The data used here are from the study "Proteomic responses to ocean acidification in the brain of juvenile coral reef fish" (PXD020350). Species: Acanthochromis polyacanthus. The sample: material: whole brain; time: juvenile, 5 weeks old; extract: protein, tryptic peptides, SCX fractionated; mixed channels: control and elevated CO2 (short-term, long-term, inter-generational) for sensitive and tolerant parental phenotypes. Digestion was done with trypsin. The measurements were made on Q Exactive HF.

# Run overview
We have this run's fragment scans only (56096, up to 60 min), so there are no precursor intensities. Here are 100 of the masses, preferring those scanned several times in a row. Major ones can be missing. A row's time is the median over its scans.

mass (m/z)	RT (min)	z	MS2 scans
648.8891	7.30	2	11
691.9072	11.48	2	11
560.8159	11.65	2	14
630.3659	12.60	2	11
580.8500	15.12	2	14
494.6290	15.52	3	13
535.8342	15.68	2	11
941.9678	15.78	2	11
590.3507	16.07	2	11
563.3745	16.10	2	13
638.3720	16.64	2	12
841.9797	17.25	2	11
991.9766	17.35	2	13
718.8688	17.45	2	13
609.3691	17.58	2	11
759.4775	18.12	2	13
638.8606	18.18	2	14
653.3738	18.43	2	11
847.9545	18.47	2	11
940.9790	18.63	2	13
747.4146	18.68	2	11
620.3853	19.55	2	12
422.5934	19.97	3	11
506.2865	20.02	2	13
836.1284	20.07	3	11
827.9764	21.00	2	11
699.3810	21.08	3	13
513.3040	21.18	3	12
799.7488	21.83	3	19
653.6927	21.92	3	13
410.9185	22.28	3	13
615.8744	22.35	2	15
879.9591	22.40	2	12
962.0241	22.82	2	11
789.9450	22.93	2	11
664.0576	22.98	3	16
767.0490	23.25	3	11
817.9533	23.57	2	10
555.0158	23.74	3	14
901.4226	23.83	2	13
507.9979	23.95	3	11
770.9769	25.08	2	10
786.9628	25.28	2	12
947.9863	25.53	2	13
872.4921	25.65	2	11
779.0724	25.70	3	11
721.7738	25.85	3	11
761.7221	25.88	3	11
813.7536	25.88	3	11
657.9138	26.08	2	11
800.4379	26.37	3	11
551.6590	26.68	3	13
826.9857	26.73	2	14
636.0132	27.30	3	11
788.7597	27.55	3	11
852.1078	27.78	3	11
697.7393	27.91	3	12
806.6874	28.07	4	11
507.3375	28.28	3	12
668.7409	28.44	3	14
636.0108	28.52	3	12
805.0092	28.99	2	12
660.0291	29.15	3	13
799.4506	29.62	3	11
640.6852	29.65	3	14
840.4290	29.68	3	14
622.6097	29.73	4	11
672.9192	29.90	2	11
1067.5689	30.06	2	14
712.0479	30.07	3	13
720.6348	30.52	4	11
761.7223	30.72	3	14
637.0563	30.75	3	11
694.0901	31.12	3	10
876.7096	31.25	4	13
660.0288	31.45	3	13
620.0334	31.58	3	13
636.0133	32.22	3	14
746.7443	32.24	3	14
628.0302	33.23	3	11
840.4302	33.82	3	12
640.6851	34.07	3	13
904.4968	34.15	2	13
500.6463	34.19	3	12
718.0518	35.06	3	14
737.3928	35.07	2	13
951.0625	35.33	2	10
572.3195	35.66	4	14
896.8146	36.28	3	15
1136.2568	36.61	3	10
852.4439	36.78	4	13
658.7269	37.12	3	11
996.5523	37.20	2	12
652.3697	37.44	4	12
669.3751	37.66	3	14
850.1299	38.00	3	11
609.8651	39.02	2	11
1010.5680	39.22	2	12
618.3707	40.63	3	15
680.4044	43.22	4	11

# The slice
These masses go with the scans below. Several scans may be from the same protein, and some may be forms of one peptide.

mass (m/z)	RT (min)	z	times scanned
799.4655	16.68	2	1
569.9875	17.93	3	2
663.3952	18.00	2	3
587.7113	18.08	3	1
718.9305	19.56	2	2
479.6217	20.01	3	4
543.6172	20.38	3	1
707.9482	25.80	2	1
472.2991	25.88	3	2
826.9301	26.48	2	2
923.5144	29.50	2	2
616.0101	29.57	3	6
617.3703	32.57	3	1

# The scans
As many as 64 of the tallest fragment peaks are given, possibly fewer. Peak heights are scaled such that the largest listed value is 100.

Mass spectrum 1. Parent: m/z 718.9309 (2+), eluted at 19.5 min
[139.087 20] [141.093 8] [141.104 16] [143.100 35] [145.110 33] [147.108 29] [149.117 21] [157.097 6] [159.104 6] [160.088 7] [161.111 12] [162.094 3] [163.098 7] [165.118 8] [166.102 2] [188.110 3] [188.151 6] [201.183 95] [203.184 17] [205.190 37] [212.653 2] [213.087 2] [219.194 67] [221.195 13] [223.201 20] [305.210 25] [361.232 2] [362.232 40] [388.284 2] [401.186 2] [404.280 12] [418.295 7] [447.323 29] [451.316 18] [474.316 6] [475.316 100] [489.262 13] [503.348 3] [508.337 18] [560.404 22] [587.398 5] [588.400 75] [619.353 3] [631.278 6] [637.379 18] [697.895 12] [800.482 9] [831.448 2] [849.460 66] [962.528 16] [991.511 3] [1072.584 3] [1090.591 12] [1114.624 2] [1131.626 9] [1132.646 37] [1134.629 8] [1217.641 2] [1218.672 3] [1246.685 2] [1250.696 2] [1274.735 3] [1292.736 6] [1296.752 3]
Interpretation: (+304.21)-GLIPDEGK(+304.21)
Probability: 0.99
Protein: NADH dehydrogenase [ubiquinone] 1 subunit C2 (A0A3Q1GPI8)
Annotation:
451.316,y1
508.337,y2
637.379,y3
849.460,y5
362.232,b1
475.316,b2
588.400,b3
800.482,b5
831.448,y5-H2O
447.323,a2
560.404,a3
305.210,cleaved tag

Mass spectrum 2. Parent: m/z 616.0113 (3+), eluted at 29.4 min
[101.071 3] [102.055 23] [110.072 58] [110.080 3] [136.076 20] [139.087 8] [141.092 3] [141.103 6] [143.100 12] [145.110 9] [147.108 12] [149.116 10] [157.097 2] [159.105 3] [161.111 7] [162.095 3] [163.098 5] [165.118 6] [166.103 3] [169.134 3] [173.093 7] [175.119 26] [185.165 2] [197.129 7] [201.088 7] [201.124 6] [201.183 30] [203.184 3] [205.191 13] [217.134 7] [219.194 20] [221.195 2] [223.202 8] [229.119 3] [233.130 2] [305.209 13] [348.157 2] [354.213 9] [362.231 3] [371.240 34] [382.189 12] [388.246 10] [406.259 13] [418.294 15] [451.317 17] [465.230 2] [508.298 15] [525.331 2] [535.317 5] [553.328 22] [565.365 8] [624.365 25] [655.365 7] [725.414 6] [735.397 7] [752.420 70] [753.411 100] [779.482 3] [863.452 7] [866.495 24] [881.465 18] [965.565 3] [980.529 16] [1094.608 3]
Interpretation: (+304.21)-TFAEIVEPFHPVR
Probability: 0.99
Protein: NADH dehydrogenase [ubiquinone] 1 subunit C2 (A0A3Q1GPI8)
Annotation:
175.119,y1
371.240,y3
508.298,y4
655.365,y5
752.420,y6
881.465,y7
980.529,y8
406.259,b1
553.328,b2
624.365,b3
753.411,b4
866.495,b5
965.565,b6
1094.608,b7
354.213,y3-NH3
863.452,y7-H2O
535.317,b2-H2O
735.397,b4-H2O
525.331,a2
725.414,a4
169.134,internal-PV-CO
173.093,internal-AE-CO
197.129,internal-PV
201.088,internal-AE
201.124,internal-VE-CO
229.119,internal-VE
348.157,internal-FAE
382.189,internal-PFH
102.055,imm E
110.072,imm H

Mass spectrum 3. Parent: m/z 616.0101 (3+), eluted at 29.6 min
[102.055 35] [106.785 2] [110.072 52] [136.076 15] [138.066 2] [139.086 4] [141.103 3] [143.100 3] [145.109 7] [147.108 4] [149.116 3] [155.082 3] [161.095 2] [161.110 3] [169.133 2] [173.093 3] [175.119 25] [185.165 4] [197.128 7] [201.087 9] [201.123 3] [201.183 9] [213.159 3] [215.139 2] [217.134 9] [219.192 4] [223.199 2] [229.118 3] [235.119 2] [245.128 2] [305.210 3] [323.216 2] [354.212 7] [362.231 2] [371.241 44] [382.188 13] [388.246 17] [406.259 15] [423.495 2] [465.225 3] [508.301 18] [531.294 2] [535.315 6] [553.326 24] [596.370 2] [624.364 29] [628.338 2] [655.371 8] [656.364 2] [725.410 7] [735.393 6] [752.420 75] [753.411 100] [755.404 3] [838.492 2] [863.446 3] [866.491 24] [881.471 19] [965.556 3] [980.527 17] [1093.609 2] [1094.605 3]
Same precursor as scan 2 and at about the same time. Recurring here: that scan's b7, y1, y3, y4, y5, y6, y7 and y8.
Interpretation: (+304.21)-TFAEIVEPFHPVR
Probability: 0.99
Protein: NADH dehydrogenase [ubiquinone] 1 subunit C2 (A0A3Q1GPI8)
Annotation:
175.119,y1
371.241,y3
508.301,y4
655.371,y5
752.420,y6
881.471,y7
980.527,y8
1093.609,y9
406.259,b1
553.326,b2
624.364,b3
753.411,b4
866.491,b5
965.556,b6
1094.605,b7
354.212,y3-NH3
863.446,y7-H2O
535.315,b2-H2O
735.393,b4-H2O
596.370,a3
725.410,a4
838.492,a5
169.133,internal-PV-CO
173.093,internal-AE-CO
185.165,internal-IV-CO
197.128,internal-PV
201.087,internal-AE
201.123,internal-VE-CO
213.159,internal-IV
217.134,internal-PF-CO
229.118,internal-VE
235.119,internal-HP
245.128,internal-PF
382.188,internal-PFH
102.055,imm E
110.072,imm H

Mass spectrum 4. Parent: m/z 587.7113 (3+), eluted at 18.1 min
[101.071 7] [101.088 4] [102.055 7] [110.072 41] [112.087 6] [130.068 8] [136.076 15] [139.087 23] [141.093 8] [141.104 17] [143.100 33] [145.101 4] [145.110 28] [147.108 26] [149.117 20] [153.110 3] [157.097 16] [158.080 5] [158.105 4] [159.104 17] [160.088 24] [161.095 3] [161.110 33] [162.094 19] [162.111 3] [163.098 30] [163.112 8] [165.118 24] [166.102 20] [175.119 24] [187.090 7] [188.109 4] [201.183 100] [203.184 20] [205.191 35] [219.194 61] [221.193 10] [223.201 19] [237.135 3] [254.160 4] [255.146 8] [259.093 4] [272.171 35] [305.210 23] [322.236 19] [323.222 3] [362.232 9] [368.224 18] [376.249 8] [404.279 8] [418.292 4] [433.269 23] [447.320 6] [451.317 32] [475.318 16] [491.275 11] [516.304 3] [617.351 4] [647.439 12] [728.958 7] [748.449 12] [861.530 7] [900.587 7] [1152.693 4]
Interpretation: (+304.21)-QTTLIPRPVK(+304.21)
Probability: 0.90
Protein: A kinase (PRKA) anchor protein 12b (A0A3Q1EPH4)
Annotation:
451.317,y1
647.439,y3
900.587,y5
433.269,b1
748.449,b4
861.530,b5
516.304,b2-H2O
617.351,b3-H2O
101.071,imm Q
112.087,imm R-NH3
305.210,cleaved tag

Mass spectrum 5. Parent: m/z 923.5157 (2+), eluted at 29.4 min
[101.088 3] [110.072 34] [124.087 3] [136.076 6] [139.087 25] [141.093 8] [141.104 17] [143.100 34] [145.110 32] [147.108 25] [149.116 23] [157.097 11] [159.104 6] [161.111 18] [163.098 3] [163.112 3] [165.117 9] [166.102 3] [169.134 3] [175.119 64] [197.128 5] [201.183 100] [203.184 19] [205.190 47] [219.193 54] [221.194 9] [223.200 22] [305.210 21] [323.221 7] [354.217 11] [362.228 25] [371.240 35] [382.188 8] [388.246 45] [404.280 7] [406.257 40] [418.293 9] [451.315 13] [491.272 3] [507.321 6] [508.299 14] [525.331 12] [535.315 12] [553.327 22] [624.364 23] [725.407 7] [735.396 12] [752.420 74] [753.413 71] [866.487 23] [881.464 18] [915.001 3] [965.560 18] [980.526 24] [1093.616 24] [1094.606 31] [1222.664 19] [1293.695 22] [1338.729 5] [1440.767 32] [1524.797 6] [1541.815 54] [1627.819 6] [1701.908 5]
Same neutral mass as scan 2, at another charge and at about the same time. The peaks in common include scan 2's b6, b7, y1, y3, y4, y6, y7 and y8.
Interpretation: (+304.21)-TFAEIVEPFHPVR
Probability: 0.99
Protein: NADH dehydrogenase [ubiquinone] 1 subunit C2 (A0A3Q1GPI8)
Annotation:
175.119,y1
371.240,y3
508.299,y4
752.420,y6
881.464,y7
980.526,y8
1093.616,y9
1222.664,y10
1293.695,y11
1440.767,y12
406.257,b1
553.327,b2
624.364,b3
753.413,b4
866.487,b5
965.560,b6
1094.606,b7
1338.729,b9
354.217,y3-NH3
491.272,y4-NH3
535.315,b2-H2O
735.396,b4-H2O
525.331,a2
915.001,precursor-NH3^2
169.134,internal-PV-CO
197.128,internal-PV
382.188,internal-PFH
110.072,imm H
305.210,cleaved tag

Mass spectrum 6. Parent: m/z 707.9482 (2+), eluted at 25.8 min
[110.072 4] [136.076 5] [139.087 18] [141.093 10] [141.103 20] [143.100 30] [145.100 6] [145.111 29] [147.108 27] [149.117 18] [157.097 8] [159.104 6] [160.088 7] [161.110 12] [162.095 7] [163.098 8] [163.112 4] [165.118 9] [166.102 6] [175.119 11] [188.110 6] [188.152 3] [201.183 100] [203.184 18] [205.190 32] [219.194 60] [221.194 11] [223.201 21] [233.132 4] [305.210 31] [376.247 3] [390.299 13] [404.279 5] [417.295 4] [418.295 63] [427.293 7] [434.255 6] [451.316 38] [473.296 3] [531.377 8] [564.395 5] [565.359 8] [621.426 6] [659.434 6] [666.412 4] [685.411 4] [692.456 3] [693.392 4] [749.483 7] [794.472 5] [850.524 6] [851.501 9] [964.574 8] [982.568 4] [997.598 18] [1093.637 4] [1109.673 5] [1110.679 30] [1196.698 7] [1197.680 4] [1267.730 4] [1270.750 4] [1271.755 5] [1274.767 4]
Interpretation: (+304.21)-IFTGAGLK(+304.21)
Probability: 0.99
Protein: A kinase (PRKA) anchor protein 12b (A0A3Q1EPH4)
Annotation:
451.316,y1
564.395,y2
621.426,y3
692.456,y4
749.483,y5
850.524,y6
997.598,y7
418.295,b1
565.359,b2
666.412,b3
794.472,b5
851.501,b6
964.574,b7
390.299,a1
305.210,cleaved tag

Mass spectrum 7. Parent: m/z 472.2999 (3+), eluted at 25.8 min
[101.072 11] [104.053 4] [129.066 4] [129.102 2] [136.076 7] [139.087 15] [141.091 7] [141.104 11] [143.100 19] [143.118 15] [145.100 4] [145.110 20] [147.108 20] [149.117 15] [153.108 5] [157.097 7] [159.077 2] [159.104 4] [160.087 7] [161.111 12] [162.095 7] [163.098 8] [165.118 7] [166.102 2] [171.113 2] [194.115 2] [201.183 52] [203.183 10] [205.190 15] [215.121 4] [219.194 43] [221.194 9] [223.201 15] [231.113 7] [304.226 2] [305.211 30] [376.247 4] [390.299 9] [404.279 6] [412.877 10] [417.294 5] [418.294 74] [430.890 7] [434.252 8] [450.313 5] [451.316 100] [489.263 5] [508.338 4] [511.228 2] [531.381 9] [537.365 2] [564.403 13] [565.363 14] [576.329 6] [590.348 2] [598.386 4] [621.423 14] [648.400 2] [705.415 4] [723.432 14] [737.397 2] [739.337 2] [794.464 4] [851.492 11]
Same neutral mass as scan 6, in a different charge state and at about the same time. The peaks in common include scan 6's b1, b2, b5, b6, y1, y2 and y3.
Interpretation: (+304.21)-IFTGAGLK(+304.21)
Probability: 0.99
Protein: A kinase (PRKA) anchor protein 12b (A0A3Q1EPH4)
Annotation:
451.316,y1
564.403,y2
621.423,y3
418.294,b1
565.363,b2
723.432,b4
794.464,b5
851.492,b6
648.400,b3-H2O
705.415,b4-H2O
390.299,a1
537.365,a2
305.211,cleaved tag

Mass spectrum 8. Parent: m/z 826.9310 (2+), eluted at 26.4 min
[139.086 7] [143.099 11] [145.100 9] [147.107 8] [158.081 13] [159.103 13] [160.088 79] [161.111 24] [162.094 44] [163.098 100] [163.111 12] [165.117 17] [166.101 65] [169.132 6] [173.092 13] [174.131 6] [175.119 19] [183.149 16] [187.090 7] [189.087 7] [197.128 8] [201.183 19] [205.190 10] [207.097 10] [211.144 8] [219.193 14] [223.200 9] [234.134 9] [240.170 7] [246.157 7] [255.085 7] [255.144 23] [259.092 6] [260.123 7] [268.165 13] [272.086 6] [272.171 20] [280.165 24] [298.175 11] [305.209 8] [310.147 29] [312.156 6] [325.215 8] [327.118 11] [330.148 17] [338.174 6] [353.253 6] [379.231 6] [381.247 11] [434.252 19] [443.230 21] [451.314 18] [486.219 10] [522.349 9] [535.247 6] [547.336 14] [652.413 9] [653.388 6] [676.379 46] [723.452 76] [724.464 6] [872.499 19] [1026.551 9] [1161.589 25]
Interpretation: (+304.21)-EIEPVSSDITATS
Probability: 0.90
Protein: A kinase (PRKA) anchor protein 12b (A0A3Q1EPH4)
Annotation:
207.097,y2
434.252,b1
547.336,b2
676.379,b3
872.499,b5
1161.589,b8
189.087,y2-H2O
260.123,y3-H2O
305.209,cleaved tag

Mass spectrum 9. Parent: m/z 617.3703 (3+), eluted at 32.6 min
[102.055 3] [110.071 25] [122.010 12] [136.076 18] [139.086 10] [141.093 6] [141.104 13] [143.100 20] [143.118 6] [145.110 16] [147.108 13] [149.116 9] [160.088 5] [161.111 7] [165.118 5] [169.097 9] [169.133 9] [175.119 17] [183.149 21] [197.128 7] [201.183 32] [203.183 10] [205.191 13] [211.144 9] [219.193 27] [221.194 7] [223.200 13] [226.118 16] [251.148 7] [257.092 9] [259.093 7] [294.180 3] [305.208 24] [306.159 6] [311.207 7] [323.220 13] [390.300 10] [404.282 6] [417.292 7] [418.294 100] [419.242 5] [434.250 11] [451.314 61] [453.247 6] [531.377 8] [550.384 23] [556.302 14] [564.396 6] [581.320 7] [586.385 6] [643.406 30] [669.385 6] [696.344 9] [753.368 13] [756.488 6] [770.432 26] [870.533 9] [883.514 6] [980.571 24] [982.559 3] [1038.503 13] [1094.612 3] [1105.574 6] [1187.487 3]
Interpretation: (+304.21)-LPAGINPLTLHIMR
Probability: 0.99
Protein: WD repeat-containing protein 44 (A0A3Q1EK58)
Annotation:
175.119,y1
306.159,y2
419.242,y3
556.302,y4
669.385,y5
770.432,y6
883.514,y7
980.571,y8
1094.612,y9
418.294,b1
586.385,b3
643.406,b4
756.488,b5
870.533,b6
390.300,a1
226.118,internal-PAG
453.247,internal-PAGIN
110.071,imm H

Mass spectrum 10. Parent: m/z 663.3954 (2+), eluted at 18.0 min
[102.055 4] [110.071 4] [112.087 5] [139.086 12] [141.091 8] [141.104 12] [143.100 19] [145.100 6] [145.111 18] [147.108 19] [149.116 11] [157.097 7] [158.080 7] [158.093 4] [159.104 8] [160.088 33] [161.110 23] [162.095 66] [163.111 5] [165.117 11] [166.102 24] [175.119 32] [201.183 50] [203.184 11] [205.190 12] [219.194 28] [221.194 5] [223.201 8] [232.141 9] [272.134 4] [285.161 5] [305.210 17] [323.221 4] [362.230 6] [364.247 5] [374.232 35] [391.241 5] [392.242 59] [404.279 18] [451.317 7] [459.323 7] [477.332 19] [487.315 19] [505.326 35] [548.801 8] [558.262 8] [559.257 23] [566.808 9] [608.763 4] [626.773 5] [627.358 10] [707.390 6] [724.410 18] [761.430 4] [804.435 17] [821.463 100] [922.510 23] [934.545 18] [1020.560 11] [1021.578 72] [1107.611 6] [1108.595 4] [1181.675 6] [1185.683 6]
Interpretation: (+304.21)-SLPPPGIANR
Probability: 0.99
Protein: NADH dehydrogenase [ubiquinone] 1 subunit C2 (A0A3Q1GPI8)
Annotation:
175.119,y1
627.358,y6
724.410,y7
821.463,y8
934.545,y9
392.242,b1
505.326,b2
158.093,y1-NH3
272.134,y2-NH3
707.390,y7-NH3
804.435,y8-NH3
487.315,b2-H2O
364.247,a1
477.332,a2
112.087,imm R-NH3
305.210,cleaved tag

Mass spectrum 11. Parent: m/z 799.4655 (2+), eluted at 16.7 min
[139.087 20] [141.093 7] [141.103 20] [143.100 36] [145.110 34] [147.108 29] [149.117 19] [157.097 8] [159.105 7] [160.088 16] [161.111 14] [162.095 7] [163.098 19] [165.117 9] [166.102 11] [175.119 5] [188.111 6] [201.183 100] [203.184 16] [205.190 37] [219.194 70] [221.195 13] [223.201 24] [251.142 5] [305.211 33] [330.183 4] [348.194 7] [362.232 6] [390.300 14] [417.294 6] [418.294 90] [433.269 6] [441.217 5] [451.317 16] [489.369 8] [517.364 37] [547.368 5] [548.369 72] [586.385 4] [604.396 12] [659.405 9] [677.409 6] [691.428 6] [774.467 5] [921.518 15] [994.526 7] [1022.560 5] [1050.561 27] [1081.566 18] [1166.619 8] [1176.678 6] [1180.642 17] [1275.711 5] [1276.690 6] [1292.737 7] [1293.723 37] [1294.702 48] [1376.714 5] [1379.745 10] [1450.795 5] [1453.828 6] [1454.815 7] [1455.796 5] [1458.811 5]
Interpretation: (+304.21)-LVSSTEEPK(+304.21)
Probability: 0.99
Protein: A kinase (PRKA) anchor protein 12b (A0A3Q1EPH4)
Annotation:
451.317,y1
548.369,y2
677.409,y3
994.526,y6
1081.566,y7
1180.642,y8
418.294,b1
517.364,b2
604.396,b3
691.428,b4
921.518,b6
1050.561,b7
659.405,y3-H2O
586.385,b3-H2O
774.467,b5-H2O
390.300,a1
489.369,a2
1022.560,a7
305.211,cleaved tag

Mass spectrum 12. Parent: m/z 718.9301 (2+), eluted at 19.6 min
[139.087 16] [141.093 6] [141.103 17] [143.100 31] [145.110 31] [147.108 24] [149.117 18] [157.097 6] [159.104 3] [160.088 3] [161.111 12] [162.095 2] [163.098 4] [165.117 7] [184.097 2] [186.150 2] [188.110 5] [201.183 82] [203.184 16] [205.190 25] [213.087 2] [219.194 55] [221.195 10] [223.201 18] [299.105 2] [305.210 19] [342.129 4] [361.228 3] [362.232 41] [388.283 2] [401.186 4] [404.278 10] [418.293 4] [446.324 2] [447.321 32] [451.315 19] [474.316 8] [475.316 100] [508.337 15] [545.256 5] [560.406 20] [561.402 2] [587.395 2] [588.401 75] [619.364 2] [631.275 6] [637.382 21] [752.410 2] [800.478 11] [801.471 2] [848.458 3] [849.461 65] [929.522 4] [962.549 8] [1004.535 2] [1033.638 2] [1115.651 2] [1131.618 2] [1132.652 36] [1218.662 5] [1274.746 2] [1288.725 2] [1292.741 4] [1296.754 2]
Same precursor as scan 1 and at about the same time. The peaks in common include scan 1's b1, b2, b3, b5, y1, y2, y3 and y5.
Interpretation: (+304.21)-GLIPDEGK(+304.21)
Probability: 0.99
Protein: NADH dehydrogenase [ubiquinone] 1 subunit C2 (A0A3Q1GPI8)
Annotation:
451.315,y1
508.337,y2
637.382,y3
752.410,y4
849.461,y5
962.549,y6
362.232,b1
475.316,b2
588.401,b3
800.478,b5
929.522,b6
619.364,y3-H2O
447.321,a2
560.406,a3
213.087,internal-PD
342.129,internal-PDE
305.210,cleaved tag

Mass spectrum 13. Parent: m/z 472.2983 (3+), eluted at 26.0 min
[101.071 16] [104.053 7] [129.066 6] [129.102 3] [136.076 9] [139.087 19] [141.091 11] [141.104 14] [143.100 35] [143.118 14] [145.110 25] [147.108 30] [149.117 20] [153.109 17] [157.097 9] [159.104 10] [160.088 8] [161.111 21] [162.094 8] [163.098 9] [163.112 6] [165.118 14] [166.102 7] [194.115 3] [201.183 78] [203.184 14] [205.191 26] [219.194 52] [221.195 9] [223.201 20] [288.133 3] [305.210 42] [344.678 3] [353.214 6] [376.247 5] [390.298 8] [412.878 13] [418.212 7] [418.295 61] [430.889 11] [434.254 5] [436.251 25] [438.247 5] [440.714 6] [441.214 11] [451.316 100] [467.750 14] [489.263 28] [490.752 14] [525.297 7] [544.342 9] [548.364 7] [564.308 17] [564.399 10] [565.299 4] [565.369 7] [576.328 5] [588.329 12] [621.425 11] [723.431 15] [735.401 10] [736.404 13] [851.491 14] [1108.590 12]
Same precursor as scan 7 and at about the same time. Recurring here: that scan's b1, b4, b6, y1, y2 and y3.
Interpretation: (+304.21)-IFTGAGLK(+304.21)
Probability: 0.99
Protein: A kinase (PRKA) anchor protein 12b (A0A3Q1EPH4)
Annotation:
451.316,y1
564.399,y2
621.425,y3
418.295,b1
723.431,b4
851.491,b6
390.298,a1
305.210,cleaved tag

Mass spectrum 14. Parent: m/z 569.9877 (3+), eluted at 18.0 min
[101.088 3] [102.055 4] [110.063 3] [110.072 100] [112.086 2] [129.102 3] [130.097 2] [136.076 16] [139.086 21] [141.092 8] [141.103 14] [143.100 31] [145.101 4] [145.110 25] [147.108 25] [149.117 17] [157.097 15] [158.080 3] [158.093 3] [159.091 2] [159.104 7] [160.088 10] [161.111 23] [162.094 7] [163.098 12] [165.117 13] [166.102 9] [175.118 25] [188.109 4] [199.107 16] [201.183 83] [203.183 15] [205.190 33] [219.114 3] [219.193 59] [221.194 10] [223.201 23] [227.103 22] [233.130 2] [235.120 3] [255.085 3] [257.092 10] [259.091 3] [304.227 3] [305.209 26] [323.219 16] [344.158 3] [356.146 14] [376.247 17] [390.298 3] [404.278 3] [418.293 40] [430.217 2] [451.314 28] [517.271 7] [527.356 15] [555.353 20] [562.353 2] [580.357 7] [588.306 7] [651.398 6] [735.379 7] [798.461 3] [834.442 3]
Interpretation: (+304.21)-LHPEEFAEK(+304.21)
Probability: 0.99
Protein: NADH dehydrogenase [ubiquinone] 1 subunit C2 (A0A3Q1GPI8)
Annotation:
451.314,y1
580.357,y2
651.398,y3
798.461,y4
418.293,b1
555.353,b2
390.298,a1
527.356,a2
356.146,internal-PEE
102.055,imm E
110.072,imm H
305.209,cleaved tag

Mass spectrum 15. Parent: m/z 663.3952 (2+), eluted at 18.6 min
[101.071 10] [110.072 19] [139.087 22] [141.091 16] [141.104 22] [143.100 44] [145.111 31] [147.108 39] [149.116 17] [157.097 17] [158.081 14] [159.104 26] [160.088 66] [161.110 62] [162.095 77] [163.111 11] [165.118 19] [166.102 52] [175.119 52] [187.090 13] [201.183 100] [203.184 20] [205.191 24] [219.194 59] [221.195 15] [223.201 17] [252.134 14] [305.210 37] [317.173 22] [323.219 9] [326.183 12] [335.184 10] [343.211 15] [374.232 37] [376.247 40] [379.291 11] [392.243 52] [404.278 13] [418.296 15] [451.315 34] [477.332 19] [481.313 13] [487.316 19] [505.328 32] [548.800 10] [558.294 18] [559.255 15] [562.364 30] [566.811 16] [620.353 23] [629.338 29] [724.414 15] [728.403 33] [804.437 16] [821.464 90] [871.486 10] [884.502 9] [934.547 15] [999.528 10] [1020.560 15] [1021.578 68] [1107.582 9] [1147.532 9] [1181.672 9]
The same precursor as scan 10. The peaks in common include scan 10's b1, b2, y1, y7, y8 and y9.
Interpretation: (+304.21)-SLPPPGIANR
Probability: 0.90
Protein: NADH dehydrogenase [ubiquinone] 1 subunit C2 (A0A3Q1GPI8)
Annotation:
175.119,y1
724.414,y7
821.464,y8
934.547,y9
392.243,b1
505.328,b2
804.437,y8-NH3
487.316,b2-H2O
477.332,a2
305.210,cleaved tag

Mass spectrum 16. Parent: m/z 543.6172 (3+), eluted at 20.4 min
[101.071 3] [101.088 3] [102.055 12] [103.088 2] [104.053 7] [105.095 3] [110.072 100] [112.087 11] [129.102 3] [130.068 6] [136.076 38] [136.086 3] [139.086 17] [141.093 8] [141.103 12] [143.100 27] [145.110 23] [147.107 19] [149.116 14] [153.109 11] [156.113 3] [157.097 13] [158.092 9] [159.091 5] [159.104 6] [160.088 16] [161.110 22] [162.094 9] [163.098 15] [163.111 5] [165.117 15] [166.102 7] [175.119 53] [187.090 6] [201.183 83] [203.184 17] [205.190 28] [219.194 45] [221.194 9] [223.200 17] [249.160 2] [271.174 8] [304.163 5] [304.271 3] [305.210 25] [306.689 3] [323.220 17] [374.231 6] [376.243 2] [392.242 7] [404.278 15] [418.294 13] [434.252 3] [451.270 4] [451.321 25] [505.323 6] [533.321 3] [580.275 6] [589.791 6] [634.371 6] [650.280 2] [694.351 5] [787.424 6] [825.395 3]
Interpretation: (+304.21)-LDRDMNEYIR
Probability: 0.99
Protein: NADH dehydrogenase [ubiquinone] 1 subunit C2 (A0A3Q1GPI8)
Annotation:
175.119,y1
451.270,y3
694.351,y5
825.395,y6
418.294,b1
533.321,b2
589.791,b7^2
158.092,y1-NH3
271.174,y2-NH3
787.424,b4-NH3
505.323,a2
102.055,imm E
104.053,imm M
112.087,imm R-NH3
136.076,imm Y
305.210,cleaved tag

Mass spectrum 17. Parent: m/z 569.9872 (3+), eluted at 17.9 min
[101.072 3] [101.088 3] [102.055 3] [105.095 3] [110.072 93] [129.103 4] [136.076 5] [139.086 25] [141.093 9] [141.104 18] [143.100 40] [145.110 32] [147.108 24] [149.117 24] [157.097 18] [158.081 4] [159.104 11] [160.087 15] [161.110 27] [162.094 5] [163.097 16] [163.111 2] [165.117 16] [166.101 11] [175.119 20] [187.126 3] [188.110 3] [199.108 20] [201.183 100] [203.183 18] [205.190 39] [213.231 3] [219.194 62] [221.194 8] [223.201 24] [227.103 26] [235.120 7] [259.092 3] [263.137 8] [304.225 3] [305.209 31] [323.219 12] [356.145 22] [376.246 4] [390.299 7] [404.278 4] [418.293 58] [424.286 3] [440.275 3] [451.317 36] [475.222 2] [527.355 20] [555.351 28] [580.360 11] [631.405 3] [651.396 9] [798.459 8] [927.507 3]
The same precursor as scan 14 and at about the same time. Shared peaks include that scan's b1, b2, y1, y2, y3 and y4.
Interpretation: (+304.21)-LHPEEFAEK(+304.21)
Probability: 0.99
Protein: NADH dehydrogenase [ubiquinone] 1 subunit C2 (A0A3Q1GPI8)
Annotation:
451.317,y1
580.360,y2
651.396,y3
798.459,y4
927.507,y5
418.293,b1
555.351,b2
390.299,a1
527.355,a2
356.145,internal-PEE
102.055,imm E
110.072,imm H
305.209,cleaved tag

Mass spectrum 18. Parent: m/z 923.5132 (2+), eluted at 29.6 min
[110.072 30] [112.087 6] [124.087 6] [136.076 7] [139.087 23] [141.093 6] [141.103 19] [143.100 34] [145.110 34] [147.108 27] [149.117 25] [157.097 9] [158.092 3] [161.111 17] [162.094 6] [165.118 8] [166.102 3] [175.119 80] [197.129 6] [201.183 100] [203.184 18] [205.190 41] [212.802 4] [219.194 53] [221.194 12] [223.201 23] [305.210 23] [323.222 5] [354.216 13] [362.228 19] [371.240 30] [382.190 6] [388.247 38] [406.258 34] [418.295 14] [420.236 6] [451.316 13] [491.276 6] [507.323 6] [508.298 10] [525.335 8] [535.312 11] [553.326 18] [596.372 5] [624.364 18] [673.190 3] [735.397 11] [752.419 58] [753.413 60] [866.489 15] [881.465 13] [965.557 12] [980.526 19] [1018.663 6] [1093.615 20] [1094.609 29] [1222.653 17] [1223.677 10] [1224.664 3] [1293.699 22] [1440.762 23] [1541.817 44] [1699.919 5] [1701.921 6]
The same neutral mass as scan 2, in a different charge state and at about the same time. The peaks in common include scan 2's b6, b7, y1, y3, y4, y6, y7 and y8.
Interpretation: (+304.21)-TFAEIVEPFHPVR
Probability: 0.99
Protein: NADH dehydrogenase [ubiquinone] 1 subunit C2 (A0A3Q1GPI8)
Annotation:
175.119,y1
371.240,y3
508.298,y4
752.419,y6
881.465,y7
980.526,y8
1093.615,y9
1222.653,y10
1293.699,y11
1440.762,y12
406.258,b1
553.326,b2
624.364,b3
753.413,b4
866.489,b5
965.557,b6
1094.609,b7
158.092,y1-NH3
354.216,y3-NH3
491.276,y4-NH3
535.312,b2-H2O
735.397,b4-H2O
525.335,a2
596.372,a3
197.129,internal-PV
382.190,internal-PFH
110.072,imm H
112.087,imm R-NH3
305.210,cleaved tag

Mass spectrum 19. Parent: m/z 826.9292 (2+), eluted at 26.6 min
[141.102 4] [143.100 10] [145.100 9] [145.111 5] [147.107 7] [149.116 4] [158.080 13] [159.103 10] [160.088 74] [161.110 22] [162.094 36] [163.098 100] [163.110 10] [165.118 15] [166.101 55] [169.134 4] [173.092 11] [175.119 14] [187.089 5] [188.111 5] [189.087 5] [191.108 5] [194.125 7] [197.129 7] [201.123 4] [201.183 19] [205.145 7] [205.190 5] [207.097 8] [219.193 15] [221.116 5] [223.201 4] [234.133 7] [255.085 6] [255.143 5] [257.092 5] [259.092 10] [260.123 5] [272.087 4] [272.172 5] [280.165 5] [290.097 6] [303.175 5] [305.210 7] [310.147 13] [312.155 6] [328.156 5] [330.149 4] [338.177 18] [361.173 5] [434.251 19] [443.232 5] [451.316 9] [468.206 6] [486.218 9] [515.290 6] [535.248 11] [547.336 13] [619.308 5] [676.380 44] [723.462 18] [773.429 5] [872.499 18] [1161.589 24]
The same precursor as scan 8 and at about the same time. Shared peaks include that scan's b1, b2, b3, b5, b8 and y2.
Interpretation: (+304.21)-EIEPVSSDITATS
Probability: 0.99
Protein: A kinase (PRKA) anchor protein 12b (A0A3Q1EPH4)
Annotation:
207.097,y2
434.251,b1
547.336,b2
676.380,b3
773.429,b4
872.499,b5
1161.589,b8
189.087,y2-H2O
260.123,y3-H2O
361.173,y4-H2O
305.210,cleaved tag

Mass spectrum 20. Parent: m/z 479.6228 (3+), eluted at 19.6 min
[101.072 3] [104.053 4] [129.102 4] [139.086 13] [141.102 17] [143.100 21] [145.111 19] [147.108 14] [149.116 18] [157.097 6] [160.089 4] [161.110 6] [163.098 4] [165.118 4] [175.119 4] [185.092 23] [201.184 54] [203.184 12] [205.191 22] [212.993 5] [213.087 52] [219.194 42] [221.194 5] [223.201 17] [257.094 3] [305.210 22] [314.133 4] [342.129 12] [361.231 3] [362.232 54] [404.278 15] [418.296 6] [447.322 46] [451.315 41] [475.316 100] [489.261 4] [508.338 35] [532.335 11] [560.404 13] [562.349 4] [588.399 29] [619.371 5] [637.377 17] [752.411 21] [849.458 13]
Same neutral mass as scan 1, in a different charge state and at about the same time. Shared peaks include that scan's b1, b2, b3, y1, y2, y3 and y5.
Interpretation: (+304.21)-GLIPDEGK(+304.21)
Probability: 0.99
Protein: NADH dehydrogenase [ubiquinone] 1 subunit C2 (A0A3Q1GPI8)
Annotation:
451.315,y1
508.338,y2
637.377,y3
752.411,y4
849.458,y5
362.232,b1
475.316,b2
588.399,b3
619.371,y3-H2O
447.322,a2
560.404,a3
185.092,internal-PD-CO
213.087,internal-PD
342.129,internal-PDE
305.210,cleaved tag

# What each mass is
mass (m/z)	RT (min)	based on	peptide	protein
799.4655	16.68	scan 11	(+304.21)-LVSSTEEPK(+304.21)	A kinase (PRKA) anchor protein 12b (A0A3Q1EPH4)
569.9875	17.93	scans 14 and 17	(+304.21)-LHPEEFAEK(+304.21)	NADH dehydrogenase [ubiquinone] 1 subunit C2 (A0A3Q1GPI8)
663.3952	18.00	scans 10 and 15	(+304.21)-SLPPPGIANR	NADH dehydrogenase [ubiquinone] 1 subunit C2 (A0A3Q1GPI8)
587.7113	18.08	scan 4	(+304.21)-QTTLIPRPVK(+304.21)	A kinase (PRKA) anchor protein 12b (A0A3Q1EPH4)
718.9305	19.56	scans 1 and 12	(+304.21)-GLIPDEGK(+304.21)	NADH dehydrogenase [ubiquinone] 1 subunit C2 (A0A3Q1GPI8)
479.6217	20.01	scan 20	(+304.21)-GLIPDEGK(+304.21)	NADH dehydrogenase [ubiquinone] 1 subunit C2 (A0A3Q1GPI8)
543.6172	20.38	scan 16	(+304.21)-LDRDMNEYIR	NADH dehydrogenase [ubiquinone] 1 subunit C2 (A0A3Q1GPI8)
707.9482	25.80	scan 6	(+304.21)-IFTGAGLK(+304.21)	A kinase (PRKA) anchor protein 12b (A0A3Q1EPH4)
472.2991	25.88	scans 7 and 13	(+304.21)-IFTGAGLK(+304.21)	A kinase (PRKA) anchor protein 12b (A0A3Q1EPH4)
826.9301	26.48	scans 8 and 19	(+304.21)-EIEPVSSDITATS	A kinase (PRKA) anchor protein 12b (A0A3Q1EPH4)
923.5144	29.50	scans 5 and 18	(+304.21)-TFAEIVEPFHPVR	NADH dehydrogenase [ubiquinone] 1 subunit C2 (A0A3Q1GPI8)
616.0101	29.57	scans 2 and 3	(+304.21)-TFAEIVEPFHPVR	NADH dehydrogenase [ubiquinone] 1 subunit C2 (A0A3Q1GPI8)
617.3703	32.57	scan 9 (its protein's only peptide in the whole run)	(+304.21)-LPAGINPLTLHIMR	WD repeat-containing protein 44 (A0A3Q1EK58) (rests on one peptide)

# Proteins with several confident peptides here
- Scans 1, 2, 3, 5, 10, 12, 14, 15, 16, 17, 18 and 20: 5 peptides of NADH dehydrogenase [ubiquinone] 1 subunit C2 (A0A3Q1GPI8). These scans cover residues 2-19, 76-94 and 98-110 of its 110 residues.
- Scans 4, 6, 7, 8, 11, 13 and 19: 4 peptides of A kinase (PRKA) anchor protein 12b (A0A3Q1EPH4). These scans cover residues 366-373, 528-536, 1152-1161 and 1399-1411 of its 1411 residues.